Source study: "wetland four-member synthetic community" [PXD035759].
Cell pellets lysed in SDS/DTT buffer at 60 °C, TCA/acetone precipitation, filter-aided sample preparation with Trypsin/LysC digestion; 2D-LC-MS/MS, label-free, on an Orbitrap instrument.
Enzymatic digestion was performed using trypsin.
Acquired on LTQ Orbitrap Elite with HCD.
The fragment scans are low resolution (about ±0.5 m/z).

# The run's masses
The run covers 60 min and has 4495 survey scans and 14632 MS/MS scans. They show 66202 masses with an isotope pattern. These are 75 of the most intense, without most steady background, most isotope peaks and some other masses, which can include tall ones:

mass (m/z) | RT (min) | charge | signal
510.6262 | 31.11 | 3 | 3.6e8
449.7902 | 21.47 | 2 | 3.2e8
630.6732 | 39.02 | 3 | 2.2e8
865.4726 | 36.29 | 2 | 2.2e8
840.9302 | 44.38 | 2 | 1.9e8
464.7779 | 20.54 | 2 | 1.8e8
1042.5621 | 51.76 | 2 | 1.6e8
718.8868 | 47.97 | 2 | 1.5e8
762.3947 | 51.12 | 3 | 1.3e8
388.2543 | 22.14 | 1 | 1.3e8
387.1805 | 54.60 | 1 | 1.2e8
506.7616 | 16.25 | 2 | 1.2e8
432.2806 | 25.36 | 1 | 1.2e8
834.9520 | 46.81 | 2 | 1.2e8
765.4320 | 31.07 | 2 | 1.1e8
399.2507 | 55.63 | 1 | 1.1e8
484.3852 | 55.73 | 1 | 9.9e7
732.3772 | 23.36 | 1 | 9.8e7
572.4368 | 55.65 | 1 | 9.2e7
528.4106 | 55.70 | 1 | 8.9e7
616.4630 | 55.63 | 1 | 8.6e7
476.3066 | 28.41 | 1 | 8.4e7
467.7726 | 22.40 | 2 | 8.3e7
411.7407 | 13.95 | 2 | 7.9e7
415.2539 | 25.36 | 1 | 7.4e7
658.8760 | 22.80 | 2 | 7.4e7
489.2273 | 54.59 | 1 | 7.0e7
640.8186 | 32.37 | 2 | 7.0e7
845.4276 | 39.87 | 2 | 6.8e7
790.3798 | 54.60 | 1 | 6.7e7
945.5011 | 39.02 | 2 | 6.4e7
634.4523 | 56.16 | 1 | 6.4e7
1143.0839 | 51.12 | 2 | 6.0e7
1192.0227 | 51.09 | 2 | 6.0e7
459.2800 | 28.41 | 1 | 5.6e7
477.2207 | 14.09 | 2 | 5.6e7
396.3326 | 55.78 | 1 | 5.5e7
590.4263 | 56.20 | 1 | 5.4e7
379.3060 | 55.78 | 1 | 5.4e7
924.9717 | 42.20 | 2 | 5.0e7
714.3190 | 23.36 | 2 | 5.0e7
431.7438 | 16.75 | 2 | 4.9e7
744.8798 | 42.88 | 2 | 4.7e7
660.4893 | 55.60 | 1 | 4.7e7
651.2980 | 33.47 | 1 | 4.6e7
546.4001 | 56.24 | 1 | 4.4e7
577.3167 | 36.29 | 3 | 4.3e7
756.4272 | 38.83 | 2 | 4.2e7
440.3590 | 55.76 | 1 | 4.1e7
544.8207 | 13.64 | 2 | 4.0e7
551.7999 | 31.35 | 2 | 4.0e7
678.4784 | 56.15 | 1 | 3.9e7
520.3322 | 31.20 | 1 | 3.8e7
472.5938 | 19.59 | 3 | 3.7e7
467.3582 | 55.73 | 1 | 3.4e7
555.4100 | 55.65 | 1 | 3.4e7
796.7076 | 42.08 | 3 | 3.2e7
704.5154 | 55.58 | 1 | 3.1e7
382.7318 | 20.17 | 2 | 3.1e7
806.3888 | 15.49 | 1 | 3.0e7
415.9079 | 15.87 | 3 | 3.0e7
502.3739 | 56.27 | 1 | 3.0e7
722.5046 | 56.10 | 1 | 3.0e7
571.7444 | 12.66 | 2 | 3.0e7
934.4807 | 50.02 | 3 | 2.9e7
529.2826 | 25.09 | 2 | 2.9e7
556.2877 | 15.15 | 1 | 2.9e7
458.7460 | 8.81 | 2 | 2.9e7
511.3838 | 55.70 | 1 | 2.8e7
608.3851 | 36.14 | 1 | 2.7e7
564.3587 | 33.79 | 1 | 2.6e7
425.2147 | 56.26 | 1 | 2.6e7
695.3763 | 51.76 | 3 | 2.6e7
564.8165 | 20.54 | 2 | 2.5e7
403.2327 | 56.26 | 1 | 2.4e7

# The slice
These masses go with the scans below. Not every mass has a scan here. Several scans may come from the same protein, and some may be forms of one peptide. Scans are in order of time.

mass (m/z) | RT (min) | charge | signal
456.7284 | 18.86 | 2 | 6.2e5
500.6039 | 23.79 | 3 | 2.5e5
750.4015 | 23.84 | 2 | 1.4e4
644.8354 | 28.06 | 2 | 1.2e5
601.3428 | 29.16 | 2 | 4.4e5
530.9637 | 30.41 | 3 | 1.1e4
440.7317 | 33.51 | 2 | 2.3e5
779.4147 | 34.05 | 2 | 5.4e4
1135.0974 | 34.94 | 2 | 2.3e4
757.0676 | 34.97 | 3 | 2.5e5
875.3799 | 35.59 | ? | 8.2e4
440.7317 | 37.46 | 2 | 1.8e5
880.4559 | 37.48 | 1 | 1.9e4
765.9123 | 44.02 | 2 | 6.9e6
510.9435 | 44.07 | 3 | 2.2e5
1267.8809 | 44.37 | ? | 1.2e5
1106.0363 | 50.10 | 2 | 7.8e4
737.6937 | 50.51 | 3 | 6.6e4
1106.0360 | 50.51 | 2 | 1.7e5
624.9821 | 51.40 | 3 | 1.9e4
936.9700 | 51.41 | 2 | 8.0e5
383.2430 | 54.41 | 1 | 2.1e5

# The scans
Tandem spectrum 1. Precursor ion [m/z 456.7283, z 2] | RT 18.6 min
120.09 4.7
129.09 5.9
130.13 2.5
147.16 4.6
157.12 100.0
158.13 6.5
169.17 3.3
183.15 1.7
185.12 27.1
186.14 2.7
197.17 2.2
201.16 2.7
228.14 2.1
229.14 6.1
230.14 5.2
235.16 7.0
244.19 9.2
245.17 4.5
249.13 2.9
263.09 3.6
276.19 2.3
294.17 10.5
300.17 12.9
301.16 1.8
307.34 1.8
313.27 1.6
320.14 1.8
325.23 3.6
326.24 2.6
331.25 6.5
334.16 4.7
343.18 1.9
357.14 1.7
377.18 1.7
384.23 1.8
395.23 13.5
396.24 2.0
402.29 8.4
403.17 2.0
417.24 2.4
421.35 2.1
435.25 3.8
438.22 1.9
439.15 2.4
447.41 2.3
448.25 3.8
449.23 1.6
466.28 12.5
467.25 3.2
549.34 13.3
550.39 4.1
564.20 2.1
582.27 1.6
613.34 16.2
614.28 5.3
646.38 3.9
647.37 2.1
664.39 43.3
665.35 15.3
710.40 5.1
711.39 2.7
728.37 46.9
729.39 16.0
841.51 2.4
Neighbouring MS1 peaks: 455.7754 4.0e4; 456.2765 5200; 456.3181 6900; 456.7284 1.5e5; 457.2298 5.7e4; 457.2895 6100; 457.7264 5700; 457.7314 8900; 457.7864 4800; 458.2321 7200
Peak assignments: 147.16 y1 | 466.28 y4 | 613.34 y5 | 841.51 y7 | 421.35 y7^2 | 300.17 b3 | 665.35 b6 | 129.09 y1-18 | 120.09 imm. F | 467.25 y4 M+1 | 614.28 y5 M+1
Top hit: AVEM(ox)FATK, 0.70
Source protein: Penicillin-binding protein (DVU_2510, Q728U2, Nitratidesulfovibrio vulgaris), if the peptide is right

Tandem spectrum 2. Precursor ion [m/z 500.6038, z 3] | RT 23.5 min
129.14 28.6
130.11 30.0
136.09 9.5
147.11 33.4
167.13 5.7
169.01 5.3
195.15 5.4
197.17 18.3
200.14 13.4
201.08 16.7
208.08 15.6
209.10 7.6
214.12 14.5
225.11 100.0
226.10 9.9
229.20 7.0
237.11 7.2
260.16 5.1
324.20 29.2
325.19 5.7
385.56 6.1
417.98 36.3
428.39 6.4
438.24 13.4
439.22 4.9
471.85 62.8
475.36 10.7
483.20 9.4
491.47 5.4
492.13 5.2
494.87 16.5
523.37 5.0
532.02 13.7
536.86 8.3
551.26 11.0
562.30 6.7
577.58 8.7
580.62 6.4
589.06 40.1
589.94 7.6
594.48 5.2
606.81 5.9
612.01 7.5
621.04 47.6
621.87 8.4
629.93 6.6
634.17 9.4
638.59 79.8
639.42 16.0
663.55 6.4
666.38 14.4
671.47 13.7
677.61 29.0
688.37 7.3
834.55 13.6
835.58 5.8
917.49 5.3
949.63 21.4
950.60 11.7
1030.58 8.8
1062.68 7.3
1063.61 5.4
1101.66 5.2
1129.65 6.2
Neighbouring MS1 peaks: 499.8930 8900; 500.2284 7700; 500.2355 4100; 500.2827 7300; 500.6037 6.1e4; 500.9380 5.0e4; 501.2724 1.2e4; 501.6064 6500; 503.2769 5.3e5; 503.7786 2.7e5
Peak assignments: 147.11 y1 | 260.16 y2 | 428.39 y4 | 671.47 y6 | 834.55 y7 | 417.98 y7^2 | 949.63 y8 | 475.36 y8^2 | 1062.68 y9 | 532.02 y9^2 | 589.06 y10^2 | 638.59 y11^2 | 471.85 y12^3 | 225.11 b2 | 324.20 b3 | 438.24 b4 | 551.26 b5 | 666.38 b6 | 536.86 b9^2 | 621.04 b11^2 | 677.61 b12^2 | 129.14 y1-18 | 130.11 y1-17 | 612.01 b11-18^2 | 197.17 a2 | 494.87 precursor-18^3 | 136.09 imm. Y | 439.22 b4 M+1 | 835.58 y7 M+1 | 950.60 y8 M+1 | 1063.61 y9 M+1
Top hit: SHVNIDYSRPAIK, 0.99
Source protein: Uncharacterized protein (Ccel_0402, B8I5X0)

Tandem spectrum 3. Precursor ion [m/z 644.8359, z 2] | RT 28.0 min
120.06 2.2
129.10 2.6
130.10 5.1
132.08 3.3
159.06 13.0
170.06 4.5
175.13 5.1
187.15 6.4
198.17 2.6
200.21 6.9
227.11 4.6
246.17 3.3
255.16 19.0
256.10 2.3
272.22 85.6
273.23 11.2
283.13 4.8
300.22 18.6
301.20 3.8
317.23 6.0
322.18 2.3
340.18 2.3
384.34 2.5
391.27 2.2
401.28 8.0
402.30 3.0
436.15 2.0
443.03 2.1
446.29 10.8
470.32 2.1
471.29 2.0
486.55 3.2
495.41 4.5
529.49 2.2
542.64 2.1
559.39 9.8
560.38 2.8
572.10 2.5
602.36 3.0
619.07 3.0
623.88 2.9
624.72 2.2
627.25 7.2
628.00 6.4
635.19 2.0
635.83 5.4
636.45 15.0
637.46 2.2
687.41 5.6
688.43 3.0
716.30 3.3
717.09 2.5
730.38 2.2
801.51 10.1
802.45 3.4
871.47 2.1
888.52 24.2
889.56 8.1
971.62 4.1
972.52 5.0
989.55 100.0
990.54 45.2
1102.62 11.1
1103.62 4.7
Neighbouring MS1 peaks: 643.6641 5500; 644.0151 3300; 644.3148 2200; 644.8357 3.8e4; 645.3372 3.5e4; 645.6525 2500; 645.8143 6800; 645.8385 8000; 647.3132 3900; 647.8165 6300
Peak assignments: 175.13 y1 | 246.17 y2 | 317.23 y3 | 446.29 y4 | 559.39 y5 | 687.41 y6 | 801.51 y7 | 888.52 y8 | 989.55 y9 | 495.41 y9^2 | 1102.62 y10 | 300.22 b2 | 401.28 b3 | 602.36 b5 | 730.38 b6 | 871.47 y8-17 | 971.62 y9-18 | 470.32 b4-18 | 272.22 a2 | 635.83 precursor-18^2 | 402.30 b3 M+1 | 560.38 y5 M+1 | 688.43 y6 M+1 | 802.45 y7 M+1 | 889.56 y8 M+1 | 990.54 y9 M+1 | 1103.62 y10 M+1
Top hit: WITSNQIEAAR, 0.99
Source protein: Large ribosomal subunit protein uL16 (rplP, B8I7Y6)

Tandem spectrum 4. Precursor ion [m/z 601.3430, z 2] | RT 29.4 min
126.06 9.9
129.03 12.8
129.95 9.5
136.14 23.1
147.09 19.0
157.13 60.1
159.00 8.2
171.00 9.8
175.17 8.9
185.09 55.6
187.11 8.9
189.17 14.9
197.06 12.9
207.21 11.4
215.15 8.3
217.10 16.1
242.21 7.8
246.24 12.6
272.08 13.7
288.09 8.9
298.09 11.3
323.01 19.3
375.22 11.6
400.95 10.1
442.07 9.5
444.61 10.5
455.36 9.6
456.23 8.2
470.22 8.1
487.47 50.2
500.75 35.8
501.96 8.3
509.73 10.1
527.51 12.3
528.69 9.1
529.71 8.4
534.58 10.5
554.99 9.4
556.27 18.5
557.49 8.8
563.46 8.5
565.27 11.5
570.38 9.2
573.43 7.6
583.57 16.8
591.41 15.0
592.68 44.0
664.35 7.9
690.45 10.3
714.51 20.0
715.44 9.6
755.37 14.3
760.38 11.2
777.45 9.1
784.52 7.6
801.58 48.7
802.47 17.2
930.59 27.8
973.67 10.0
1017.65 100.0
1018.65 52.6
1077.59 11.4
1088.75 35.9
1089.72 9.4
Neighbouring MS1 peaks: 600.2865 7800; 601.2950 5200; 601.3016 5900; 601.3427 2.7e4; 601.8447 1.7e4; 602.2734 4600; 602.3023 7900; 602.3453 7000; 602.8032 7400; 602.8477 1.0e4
Peak assignments: 147.09 y1 | 246.24 y2 | 487.47 y4 | 714.51 y6 | 801.58 y7 | 930.59 y8 | 1017.65 y9 | 1088.75 y10 | 185.09 b2 | 272.08 b3 | 784.52 y7-17 | 157.13 a2 | 573.43 a6 | 470.22 b5-18 or y4-17 | 592.68 precursor-18^2 | 802.47 y7 M+1 | 1018.65 y9 M+1 | 1089.72 y10 M+1
Top hit: IASESLNQLVK, 0.99
Source protein: Methyl-accepting chemotaxis sensory transducer (Ccel_2179, B8I488)

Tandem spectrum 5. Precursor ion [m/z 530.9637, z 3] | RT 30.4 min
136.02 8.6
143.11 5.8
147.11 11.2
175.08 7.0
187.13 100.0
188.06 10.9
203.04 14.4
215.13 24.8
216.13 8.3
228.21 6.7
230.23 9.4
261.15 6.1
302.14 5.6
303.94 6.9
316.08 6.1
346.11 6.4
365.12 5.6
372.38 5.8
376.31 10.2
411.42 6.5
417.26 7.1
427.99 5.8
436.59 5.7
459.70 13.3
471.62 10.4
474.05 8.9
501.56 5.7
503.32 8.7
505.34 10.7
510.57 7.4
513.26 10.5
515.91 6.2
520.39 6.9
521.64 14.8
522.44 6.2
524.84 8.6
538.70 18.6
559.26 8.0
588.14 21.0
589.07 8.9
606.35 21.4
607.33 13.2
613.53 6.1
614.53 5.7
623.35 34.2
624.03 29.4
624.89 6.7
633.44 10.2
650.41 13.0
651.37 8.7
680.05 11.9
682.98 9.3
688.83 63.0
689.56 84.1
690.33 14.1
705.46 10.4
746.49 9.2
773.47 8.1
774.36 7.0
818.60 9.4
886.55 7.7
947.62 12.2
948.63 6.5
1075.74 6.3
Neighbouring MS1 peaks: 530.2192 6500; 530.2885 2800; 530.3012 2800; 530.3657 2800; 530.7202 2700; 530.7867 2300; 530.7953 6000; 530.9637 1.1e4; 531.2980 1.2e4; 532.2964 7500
Peak assignments: 147.11 y1 | 376.31 y3 | 505.34 y4 | 606.35 y5 | 303.94 y5^2 | 705.46 y6 | 818.60 y7 | 947.62 y8 | 1075.74 y9 | 538.70 y9^2 | 588.14 y10^2 | 623.35 y11^2 | 688.83 y12^2 | 459.70 y12^3 | 215.13 b2 | 346.11 b3 | 417.26 b4 | 773.47 b7 | 886.55 b8 | 680.05 y12-18^2 | 187.13 a2 | 948.63 y8 M+1
Top hit: DVMAVKELVTETKK, 0.99
Source protein: Uncharacterized protein (Ccel_0402, B8I5X0)

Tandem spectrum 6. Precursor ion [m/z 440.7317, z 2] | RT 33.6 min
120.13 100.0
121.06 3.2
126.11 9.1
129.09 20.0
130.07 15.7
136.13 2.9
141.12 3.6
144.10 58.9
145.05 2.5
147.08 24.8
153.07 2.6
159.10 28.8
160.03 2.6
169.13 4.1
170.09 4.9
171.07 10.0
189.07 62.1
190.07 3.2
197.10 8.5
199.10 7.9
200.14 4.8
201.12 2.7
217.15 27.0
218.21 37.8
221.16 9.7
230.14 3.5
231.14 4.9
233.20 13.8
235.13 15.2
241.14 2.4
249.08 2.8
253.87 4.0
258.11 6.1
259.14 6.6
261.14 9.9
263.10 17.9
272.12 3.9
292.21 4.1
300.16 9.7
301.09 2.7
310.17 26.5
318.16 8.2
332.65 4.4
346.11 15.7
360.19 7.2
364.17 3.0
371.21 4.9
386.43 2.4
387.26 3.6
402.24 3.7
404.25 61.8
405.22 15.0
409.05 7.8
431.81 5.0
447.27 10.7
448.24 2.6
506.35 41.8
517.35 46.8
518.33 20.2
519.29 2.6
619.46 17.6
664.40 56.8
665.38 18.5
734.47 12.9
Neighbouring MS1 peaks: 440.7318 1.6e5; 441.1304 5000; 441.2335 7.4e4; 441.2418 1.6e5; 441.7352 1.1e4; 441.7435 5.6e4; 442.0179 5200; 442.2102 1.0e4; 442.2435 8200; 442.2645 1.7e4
Peak assignments: 147.08 y1 | 218.21 y2 | 404.25 y3 | 517.35 y4 | 664.40 y5 | 217.15 b2 | 364.17 b3 | 734.47 b6 | 129.09 y1-18 | 387.26 y3-17 | 199.10 b2-18 | 346.11 b3-18 | 189.07 a2 | 120.13 imm. F | 159.10 imm. W | 405.22 y3 M+1 | 518.33 y4 M+1 | 665.38 y5 M+1
Top hit: DTFIWAK, 0.99
Source protein: Uncharacterized protein (Ccel_0402, B8I5X0)

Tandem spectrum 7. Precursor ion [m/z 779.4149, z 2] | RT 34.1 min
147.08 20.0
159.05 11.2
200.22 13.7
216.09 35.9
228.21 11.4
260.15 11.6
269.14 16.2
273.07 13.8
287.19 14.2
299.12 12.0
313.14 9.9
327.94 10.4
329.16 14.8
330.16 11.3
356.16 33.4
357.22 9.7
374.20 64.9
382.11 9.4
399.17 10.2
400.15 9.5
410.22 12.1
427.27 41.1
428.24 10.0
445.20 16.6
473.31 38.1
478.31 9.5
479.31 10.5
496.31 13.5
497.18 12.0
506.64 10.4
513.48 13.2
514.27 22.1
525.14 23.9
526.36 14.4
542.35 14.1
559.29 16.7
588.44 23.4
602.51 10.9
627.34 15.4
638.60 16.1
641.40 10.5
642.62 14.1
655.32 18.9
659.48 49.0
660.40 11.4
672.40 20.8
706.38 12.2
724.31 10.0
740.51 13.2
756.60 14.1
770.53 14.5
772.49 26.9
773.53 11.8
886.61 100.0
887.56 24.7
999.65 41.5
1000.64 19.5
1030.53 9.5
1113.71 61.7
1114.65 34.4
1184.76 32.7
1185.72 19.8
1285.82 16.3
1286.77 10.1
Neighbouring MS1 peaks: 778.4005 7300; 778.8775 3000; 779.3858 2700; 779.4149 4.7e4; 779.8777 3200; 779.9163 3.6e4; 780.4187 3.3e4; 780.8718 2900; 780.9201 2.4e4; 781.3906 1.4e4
Peak assignments: 147.08 y1 | 260.15 y2 | 473.31 y4 | 588.44 y5 | 659.48 y6 | 772.49 y7 | 886.61 y8 | 999.65 y9 | 1113.71 y10 | 1184.76 y11 | 1285.82 y12 | 159.05 b2 | 273.07 b3 | 374.20 b4 | 445.20 b5 | 559.29 b6 | 672.40 b7 | 641.40 y6-18 | 427.27 b5-18 | 542.35 b6-17 | 655.32 b7-17 | 356.16 b4-18 or y3-18 | 770.53 precursor-18^2 | 660.40 y6 M+1 | 773.53 y7 M+1 | 887.56 y8 M+1 | 1000.64 y9 M+1 | 1114.65 y10 M+1 | 1185.72 y11 M+1 | 1286.77 y12 M+1
Top hit: SANTANINIADVNIK, 0.99
Source protein: Uncharacterized protein (Ccel_0402, B8I5X0)

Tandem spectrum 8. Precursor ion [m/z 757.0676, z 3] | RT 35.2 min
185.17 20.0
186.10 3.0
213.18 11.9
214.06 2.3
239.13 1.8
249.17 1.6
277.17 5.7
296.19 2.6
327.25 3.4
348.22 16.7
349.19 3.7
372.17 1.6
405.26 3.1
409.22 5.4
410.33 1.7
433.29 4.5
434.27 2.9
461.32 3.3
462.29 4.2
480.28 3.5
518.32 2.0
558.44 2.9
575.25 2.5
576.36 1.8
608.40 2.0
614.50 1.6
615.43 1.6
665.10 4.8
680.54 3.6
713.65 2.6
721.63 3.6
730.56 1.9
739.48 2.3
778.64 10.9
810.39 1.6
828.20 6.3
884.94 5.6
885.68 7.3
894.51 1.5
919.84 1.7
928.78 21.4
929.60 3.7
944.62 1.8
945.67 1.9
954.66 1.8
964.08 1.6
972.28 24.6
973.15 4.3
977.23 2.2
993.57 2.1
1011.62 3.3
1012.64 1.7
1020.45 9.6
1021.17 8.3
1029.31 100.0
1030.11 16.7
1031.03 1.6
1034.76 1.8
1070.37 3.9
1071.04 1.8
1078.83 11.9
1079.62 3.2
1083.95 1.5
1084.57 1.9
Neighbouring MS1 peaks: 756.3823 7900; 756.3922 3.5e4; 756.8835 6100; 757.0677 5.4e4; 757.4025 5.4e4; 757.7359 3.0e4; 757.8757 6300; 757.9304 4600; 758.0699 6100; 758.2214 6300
Peak assignments: 608.40 y10^2 | 778.64 y13^2 | 884.94 y15^2 | 928.78 y16^2 | 972.28 y17^2 | 1029.31 y18^2 | 1078.83 y19^2 | 213.18 b2 | 828.20 b8 | 185.17 a2 | 1020.45 y18-17^2 or y18-18^2
Top hit: IVNSSNVNIIEINEGDNRIR, 0.99
Source protein: Biotin carboxyl carrier protein of acetyl-CoA carboxylase (Ccel_0933, B8I8R6)

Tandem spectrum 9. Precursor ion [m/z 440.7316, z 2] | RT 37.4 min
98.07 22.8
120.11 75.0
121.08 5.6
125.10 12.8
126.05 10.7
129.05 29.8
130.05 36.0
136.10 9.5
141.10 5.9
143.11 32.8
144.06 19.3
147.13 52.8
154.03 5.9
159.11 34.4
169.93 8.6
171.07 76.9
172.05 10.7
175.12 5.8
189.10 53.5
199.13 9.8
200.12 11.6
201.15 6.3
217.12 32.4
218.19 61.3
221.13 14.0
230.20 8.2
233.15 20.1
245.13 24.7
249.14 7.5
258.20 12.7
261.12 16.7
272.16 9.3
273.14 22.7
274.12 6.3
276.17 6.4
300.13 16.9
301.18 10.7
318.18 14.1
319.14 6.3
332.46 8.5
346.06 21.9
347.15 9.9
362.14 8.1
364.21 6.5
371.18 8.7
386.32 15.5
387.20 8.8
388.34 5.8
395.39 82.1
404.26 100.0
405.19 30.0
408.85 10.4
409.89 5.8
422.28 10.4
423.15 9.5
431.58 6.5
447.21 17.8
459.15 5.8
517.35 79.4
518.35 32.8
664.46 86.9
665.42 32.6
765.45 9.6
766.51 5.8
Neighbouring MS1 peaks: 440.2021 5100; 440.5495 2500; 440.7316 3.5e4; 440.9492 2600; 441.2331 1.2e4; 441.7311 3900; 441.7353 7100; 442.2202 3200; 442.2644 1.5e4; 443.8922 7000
Same precursor as scan 6, but 4 min later. Recurring here: scan 6's b2, b3, y1, y2, y3, y4 and y5.
Peak assignments: 147.13 y1 | 218.19 y2 | 404.26 y3 | 517.35 y4 | 664.46 y5 | 765.45 y6 | 217.12 b2 | 364.21 b3 | 129.05 y1-18 | 386.32 y3-18 | 199.13 b2-18 | 459.15 b4-18 | 189.10 a2 | 200.12 y2-18 or b2-17 | 120.11 imm. F | 159.11 imm. W | 405.19 y3 M+1 | 518.35 y4 M+1 | 665.42 y5 M+1 | 766.51 y6 M+1
Top hit: DTFIWAK, 0.99
Source protein: Uncharacterized protein (Ccel_0402, B8I5X0)

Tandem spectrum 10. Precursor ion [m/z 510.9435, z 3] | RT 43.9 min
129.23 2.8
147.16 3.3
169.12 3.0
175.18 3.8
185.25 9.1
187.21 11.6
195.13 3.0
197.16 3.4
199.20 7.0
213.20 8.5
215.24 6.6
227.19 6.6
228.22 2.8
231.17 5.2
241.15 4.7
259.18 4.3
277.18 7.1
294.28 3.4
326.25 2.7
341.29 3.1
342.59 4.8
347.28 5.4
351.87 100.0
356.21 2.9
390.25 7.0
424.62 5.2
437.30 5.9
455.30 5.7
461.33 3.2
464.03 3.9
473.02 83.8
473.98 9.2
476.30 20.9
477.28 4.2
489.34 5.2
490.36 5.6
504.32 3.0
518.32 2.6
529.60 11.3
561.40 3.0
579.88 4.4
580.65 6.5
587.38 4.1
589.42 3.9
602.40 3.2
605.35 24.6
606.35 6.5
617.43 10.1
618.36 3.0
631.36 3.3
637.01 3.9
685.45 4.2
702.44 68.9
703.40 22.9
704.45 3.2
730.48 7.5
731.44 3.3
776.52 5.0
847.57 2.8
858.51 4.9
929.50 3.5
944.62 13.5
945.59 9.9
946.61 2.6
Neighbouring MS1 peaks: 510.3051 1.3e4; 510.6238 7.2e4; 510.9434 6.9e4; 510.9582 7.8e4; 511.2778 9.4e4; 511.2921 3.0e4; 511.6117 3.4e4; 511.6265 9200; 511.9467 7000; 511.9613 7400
Peak assignments: 175.18 y1 | 347.28 y3 | 476.30 y4 | 605.35 y5 | 702.44 y6 | 351.87 y6^2 | 858.51 y8 | 929.50 y9 | 213.20 b2 | 489.34 b4 | 602.40 b5 | 730.48 b7 | 185.25 a2 | 477.28 y4 M+1 | 606.35 y5 M+1 | 703.40 y6 M+1 | 731.44 b7 M+1
Top hit: VLFEIAGVPEETAR, 0.99
Source protein: Large ribosomal subunit protein uL16 (rplP, B8I7Y6)

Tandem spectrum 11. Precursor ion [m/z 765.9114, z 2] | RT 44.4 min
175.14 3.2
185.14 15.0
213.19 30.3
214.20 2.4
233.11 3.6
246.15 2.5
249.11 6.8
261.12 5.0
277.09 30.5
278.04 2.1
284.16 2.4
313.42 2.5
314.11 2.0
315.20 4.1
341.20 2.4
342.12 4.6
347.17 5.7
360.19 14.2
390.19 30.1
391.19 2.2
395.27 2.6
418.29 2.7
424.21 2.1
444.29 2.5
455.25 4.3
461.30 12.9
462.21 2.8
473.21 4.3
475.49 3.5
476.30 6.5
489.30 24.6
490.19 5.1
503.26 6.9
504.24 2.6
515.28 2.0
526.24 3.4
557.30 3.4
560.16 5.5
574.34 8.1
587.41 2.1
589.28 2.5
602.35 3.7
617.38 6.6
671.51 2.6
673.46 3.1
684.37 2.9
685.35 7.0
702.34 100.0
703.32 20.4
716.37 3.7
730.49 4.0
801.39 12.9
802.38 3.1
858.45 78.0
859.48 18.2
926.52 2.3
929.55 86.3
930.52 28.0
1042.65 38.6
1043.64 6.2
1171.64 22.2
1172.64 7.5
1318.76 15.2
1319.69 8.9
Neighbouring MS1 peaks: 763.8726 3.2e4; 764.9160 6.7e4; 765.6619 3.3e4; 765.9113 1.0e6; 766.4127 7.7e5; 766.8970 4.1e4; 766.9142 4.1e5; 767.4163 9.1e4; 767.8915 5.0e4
Same neutral mass as scan 10, at another charge. Recurring here: that scan's b5, b7, y1, y3, y4, y6, y8 and y9.
Peak assignments: 175.14 y1 | 246.15 y2 | 347.17 y3 | 476.30 y4 | 702.34 y6 | 801.39 y7 | 858.45 y8 | 929.55 y9 | 1042.65 y10 | 1171.64 y11 | 1318.76 y12 | 716.37 y13^2 | 213.19 b2 | 360.19 b3 | 489.30 b4 | 602.35 b5 | 673.46 b6 | 730.49 b7 | 926.52 b9 | 684.37 y6-18 | 685.35 y6-17 | 185.14 a2 | 461.30 a4 | 574.34 a5 | 490.19 b4 M+1 | 703.32 y6 M+1 | 802.38 y7 M+1 | 859.48 y8 M+1 | 930.52 y9 M+1 | 1043.64 y10 M+1 | 1172.64 y11 M+1 | 1319.69 y12 M+1
Top hit: VLFEIAGVPEETAR, 0.99
Source protein: Large ribosomal subunit protein uL16 (rplP, B8I7Y6)

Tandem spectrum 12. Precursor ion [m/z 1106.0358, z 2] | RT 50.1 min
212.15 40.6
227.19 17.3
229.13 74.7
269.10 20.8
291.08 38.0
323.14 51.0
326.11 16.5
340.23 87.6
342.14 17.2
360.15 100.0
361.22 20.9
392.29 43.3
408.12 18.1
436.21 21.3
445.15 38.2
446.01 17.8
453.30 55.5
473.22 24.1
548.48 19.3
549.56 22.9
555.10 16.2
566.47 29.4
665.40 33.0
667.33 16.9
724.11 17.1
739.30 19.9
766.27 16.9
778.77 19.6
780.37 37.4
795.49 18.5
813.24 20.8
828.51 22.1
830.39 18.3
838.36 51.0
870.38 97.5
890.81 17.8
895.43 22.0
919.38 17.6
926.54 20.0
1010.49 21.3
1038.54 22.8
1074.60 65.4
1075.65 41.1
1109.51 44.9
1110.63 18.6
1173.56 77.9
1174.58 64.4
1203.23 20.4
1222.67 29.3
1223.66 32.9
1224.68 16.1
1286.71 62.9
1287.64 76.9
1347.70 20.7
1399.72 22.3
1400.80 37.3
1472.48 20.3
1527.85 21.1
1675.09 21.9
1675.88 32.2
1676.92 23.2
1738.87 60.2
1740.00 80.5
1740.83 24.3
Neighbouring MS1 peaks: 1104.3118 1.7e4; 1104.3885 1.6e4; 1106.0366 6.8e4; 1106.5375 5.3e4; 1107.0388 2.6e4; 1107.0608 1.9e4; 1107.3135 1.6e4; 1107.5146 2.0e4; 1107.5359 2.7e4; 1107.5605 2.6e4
Peak assignments: 291.08 y3 | 392.29 y4 | 830.39 y7 | 1074.60 y9 | 1173.56 y10 | 1286.71 y11 | 1399.72 y12 | 1527.85 y14 | 1738.87 y16 | 870.38 y16^2 | 926.54 y17^2 | 229.13 b2 | 360.15 b3 | 473.22 b4 | 1038.54 b10 | 342.14 b3-18 | 795.49 b8-17 | 667.33 y6 or b6-17 | 361.22 b3 M+1 | 1075.65 y9 M+1 | 1174.58 y10 M+1 | 1740.00 y16 M+1
Top hit: LDMLPNGAIIVDEYM(ox)QTSGK, 0.99
Source protein: FAD-dependent pyridine nucleotide-disulphide oxidoreductase (Ccel_2483, B8I646)

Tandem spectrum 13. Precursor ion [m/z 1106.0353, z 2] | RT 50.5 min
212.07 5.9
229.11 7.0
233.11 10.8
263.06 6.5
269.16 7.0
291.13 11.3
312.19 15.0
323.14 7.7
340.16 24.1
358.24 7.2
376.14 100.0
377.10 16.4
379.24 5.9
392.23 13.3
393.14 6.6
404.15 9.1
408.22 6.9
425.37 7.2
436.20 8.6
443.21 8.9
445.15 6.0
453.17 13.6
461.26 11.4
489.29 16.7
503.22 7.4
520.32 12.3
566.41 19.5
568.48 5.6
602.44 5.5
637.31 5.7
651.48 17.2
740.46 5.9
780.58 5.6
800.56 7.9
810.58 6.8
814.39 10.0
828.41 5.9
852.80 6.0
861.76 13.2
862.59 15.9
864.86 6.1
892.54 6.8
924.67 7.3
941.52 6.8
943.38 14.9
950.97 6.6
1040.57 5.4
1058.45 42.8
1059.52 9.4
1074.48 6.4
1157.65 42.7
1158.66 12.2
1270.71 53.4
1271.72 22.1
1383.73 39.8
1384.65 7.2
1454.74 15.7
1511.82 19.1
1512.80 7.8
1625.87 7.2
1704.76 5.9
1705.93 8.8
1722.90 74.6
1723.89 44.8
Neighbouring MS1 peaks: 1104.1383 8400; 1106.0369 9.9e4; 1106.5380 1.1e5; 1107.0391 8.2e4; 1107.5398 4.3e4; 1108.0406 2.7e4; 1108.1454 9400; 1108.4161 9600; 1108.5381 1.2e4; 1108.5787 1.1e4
Same precursor as scan 12 and at about the same time. A modification may sit on another residue here, which would move the fragments between the two sites. Shared peaks include that scan's b2, y3 and y4.
Peak assignments: 291.13 y3 | 392.23 y4 | 520.32 y5 | 651.48 y6 | 814.39 y7 | 943.38 y8 | 1058.45 y9 | 1157.65 y10 | 1270.71 y11 | 1383.73 y12 | 1454.74 y13 | 1511.82 y14 | 1625.87 y15 | 1722.90 y16 | 229.11 b2 | 376.14 b3 | 489.29 b4 | 828.41 b8 | 941.52 b9 | 503.22 y5-17 | 1704.76 y16-18 | 1705.93 y16-17 | 358.24 b3-18 | 740.46 b7-17 | 461.26 a4 | 800.56 a8 | 377.10 b3 M+1 | 1059.52 y9 M+1 | 1158.66 y10 M+1 | 1271.72 y11 M+1 | 1384.65 y12 M+1 | 1512.80 y14 M+1 | 1723.89 y16 M+1
Top hit: LDM(ox)LPNGAIIVDEYMQTSGK, 0.99
Source protein: FAD-dependent pyridine nucleotide-disulphide oxidoreductase (Ccel_2483, B8I646)

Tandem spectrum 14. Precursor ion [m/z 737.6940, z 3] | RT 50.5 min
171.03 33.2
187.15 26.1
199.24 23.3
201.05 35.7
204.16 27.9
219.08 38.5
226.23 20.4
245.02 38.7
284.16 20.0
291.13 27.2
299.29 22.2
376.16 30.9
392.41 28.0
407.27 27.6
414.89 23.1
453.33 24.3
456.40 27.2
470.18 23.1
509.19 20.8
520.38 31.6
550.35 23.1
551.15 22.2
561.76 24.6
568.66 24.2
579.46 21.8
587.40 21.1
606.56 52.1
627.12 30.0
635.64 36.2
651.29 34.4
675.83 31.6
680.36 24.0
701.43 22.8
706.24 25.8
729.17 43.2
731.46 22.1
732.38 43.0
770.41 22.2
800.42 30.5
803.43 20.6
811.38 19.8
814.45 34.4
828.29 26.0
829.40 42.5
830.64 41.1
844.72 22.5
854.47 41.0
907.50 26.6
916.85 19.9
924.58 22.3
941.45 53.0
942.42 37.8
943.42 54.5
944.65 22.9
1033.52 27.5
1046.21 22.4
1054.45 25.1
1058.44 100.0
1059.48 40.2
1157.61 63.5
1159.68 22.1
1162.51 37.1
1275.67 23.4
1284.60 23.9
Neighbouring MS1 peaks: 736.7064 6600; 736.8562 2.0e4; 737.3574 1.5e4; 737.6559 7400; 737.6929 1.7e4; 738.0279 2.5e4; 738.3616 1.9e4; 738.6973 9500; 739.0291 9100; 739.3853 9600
Same neutral mass as scan 13, in a different charge state and at about the same time. The peaks in common include that scan's b9, y3, y5, y6, y7, y8, y9 and y10.
Peak assignments: 204.16 y2 | 291.13 y3 | 520.38 y5 | 651.29 y6 | 814.45 y7 | 943.42 y8 | 1058.44 y9 | 1157.61 y10 | 579.46 y10^2 | 635.64 y11^2 | 376.16 b3 | 828.29 b8 | 414.89 b8^2 | 941.45 b9 | 1054.45 b10 | 187.15 y2-17 | 811.38 b8-17 | 201.05 a2 | 942.42 b9 M+1 | 1059.48 y9 M+1
Top hit: LDM(ox)LPNGAIIVDEYMQTSGK, 0.99
Source protein: FAD-dependent pyridine nucleotide-disulphide oxidoreductase (Ccel_2483, B8I646)

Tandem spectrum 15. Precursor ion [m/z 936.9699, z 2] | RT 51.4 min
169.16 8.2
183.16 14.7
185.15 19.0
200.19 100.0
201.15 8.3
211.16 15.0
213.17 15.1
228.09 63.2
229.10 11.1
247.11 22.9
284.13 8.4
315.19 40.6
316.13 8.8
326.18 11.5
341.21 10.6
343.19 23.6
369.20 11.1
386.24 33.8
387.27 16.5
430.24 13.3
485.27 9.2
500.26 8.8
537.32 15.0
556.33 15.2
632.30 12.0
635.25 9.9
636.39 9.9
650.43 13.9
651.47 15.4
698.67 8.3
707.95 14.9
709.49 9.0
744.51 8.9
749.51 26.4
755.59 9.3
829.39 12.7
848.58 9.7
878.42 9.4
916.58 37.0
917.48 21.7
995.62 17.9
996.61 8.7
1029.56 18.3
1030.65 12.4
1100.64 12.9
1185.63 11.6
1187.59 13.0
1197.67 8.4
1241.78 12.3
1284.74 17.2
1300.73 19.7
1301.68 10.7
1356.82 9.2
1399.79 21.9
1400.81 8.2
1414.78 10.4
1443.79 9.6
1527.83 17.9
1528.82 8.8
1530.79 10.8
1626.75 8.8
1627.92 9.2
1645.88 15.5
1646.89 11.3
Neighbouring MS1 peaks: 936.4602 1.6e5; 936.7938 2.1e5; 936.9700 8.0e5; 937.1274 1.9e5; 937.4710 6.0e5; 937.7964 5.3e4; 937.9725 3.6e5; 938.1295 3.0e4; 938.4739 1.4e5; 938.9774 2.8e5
Peak assignments: 247.11 y2 | 709.49 y6 | 995.62 y9 | 1241.78 y11 | 1356.82 y12 | 1443.79 y13 | 1530.79 y14 | 1645.88 y15 | 228.09 b2 | 343.19 b3 | 430.24 b4 | 632.30 b6 | 878.42 b8 | 651.47 b12^2 | 1414.78 b13 | 707.95 b13^2 | 1527.83 b14 | 1626.75 b15 | 211.16 b2-17 | 326.18 b3-17 | 500.26 b5-17 | 200.19 a2 | 315.19 a3 | 996.61 y9 M+1 | 1528.82 b14 M+1 | 1627.92 b15 M+1 | 1646.89 y15 M+1
Top hit: NLDSSDFVNATHILVLD, 0.99
Source protein: Uncharacterized protein (Ccel_0402, B8I5X0)

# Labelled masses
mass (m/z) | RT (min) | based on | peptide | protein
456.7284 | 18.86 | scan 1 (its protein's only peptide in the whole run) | AVEM(ox)FATK (uncertain) | Penicillin-binding protein (Q728U2), if the peptide is right (rests on one peptide)
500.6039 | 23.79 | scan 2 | SHVNIDYSRPAIK | Uncharacterized protein (B8I5X0)
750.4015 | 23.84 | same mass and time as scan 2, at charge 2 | SHVNIDYSRPAIK | Uncharacterized protein (B8I5X0)
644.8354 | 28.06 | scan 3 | WITSNQIEAAR | rplP
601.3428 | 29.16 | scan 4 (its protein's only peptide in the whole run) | IASESLNQLVK | Methyl-accepting chemotaxis sensory transducer (B8I488) (rests on one peptide)
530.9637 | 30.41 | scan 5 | DVMAVKELVTETKK | Uncharacterized protein (B8I5X0)
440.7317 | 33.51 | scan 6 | DTFIWAK | Uncharacterized protein (B8I5X0)
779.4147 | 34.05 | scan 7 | SANTANINIADVNIK | Uncharacterized protein (B8I5X0)
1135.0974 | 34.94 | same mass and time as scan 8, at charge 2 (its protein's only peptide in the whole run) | IVNSSNVNIIEINEGDNRIR | Biotin carboxyl carrier protein of acetyl-CoA carboxylase (B8I8R6) (rests on one peptide)
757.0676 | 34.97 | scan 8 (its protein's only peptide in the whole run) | IVNSSNVNIIEINEGDNRIR | Biotin carboxyl carrier protein of acetyl-CoA carboxylase (B8I8R6) (rests on one peptide)
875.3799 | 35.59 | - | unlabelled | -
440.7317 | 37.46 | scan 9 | DTFIWAK | Uncharacterized protein (B8I5X0)
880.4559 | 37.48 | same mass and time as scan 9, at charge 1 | DTFIWAK | Uncharacterized protein (B8I5X0)
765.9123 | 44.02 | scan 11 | VLFEIAGVPEETAR | rplP
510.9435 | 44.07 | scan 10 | VLFEIAGVPEETAR | rplP
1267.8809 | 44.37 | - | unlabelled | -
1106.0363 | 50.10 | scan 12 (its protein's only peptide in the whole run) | LDMLPNGAIIVDEYM(ox)QTSGK | FAD-dependent pyridine nucleotide-disulphide oxidoreductase (B8I646) (rests on one peptide)
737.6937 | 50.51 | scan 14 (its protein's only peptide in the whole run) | LDM(ox)LPNGAIIVDEYMQTSGK | FAD-dependent pyridine nucleotide-disulphide oxidoreductase (B8I646) (rests on one peptide)
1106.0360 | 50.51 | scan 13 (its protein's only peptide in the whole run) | LDM(ox)LPNGAIIVDEYMQTSGK | FAD-dependent pyridine nucleotide-disulphide oxidoreductase (B8I646) (rests on one peptide)
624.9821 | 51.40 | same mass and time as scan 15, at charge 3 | NLDSSDFVNATHILVLD | Uncharacterized protein (B8I5X0)
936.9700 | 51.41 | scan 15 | NLDSSDFVNATHILVLD | Uncharacterized protein (B8I5X0)
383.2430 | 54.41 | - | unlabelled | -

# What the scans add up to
- Scans 2, 5, 6, 7, 9 and 15: 5 peptides of Uncharacterized protein (Ccel_0402, B8I5X0). These scans cover residues 31-58, 117-123, 241-254 and 322-338 of its 372 residues.
- Scans 3, 10 and 11: 2 peptides of Large ribosomal subunit protein uL16 (rplP, B8I7Y6). These scans cover residues 41-51 and 102-115 of its 145 residues.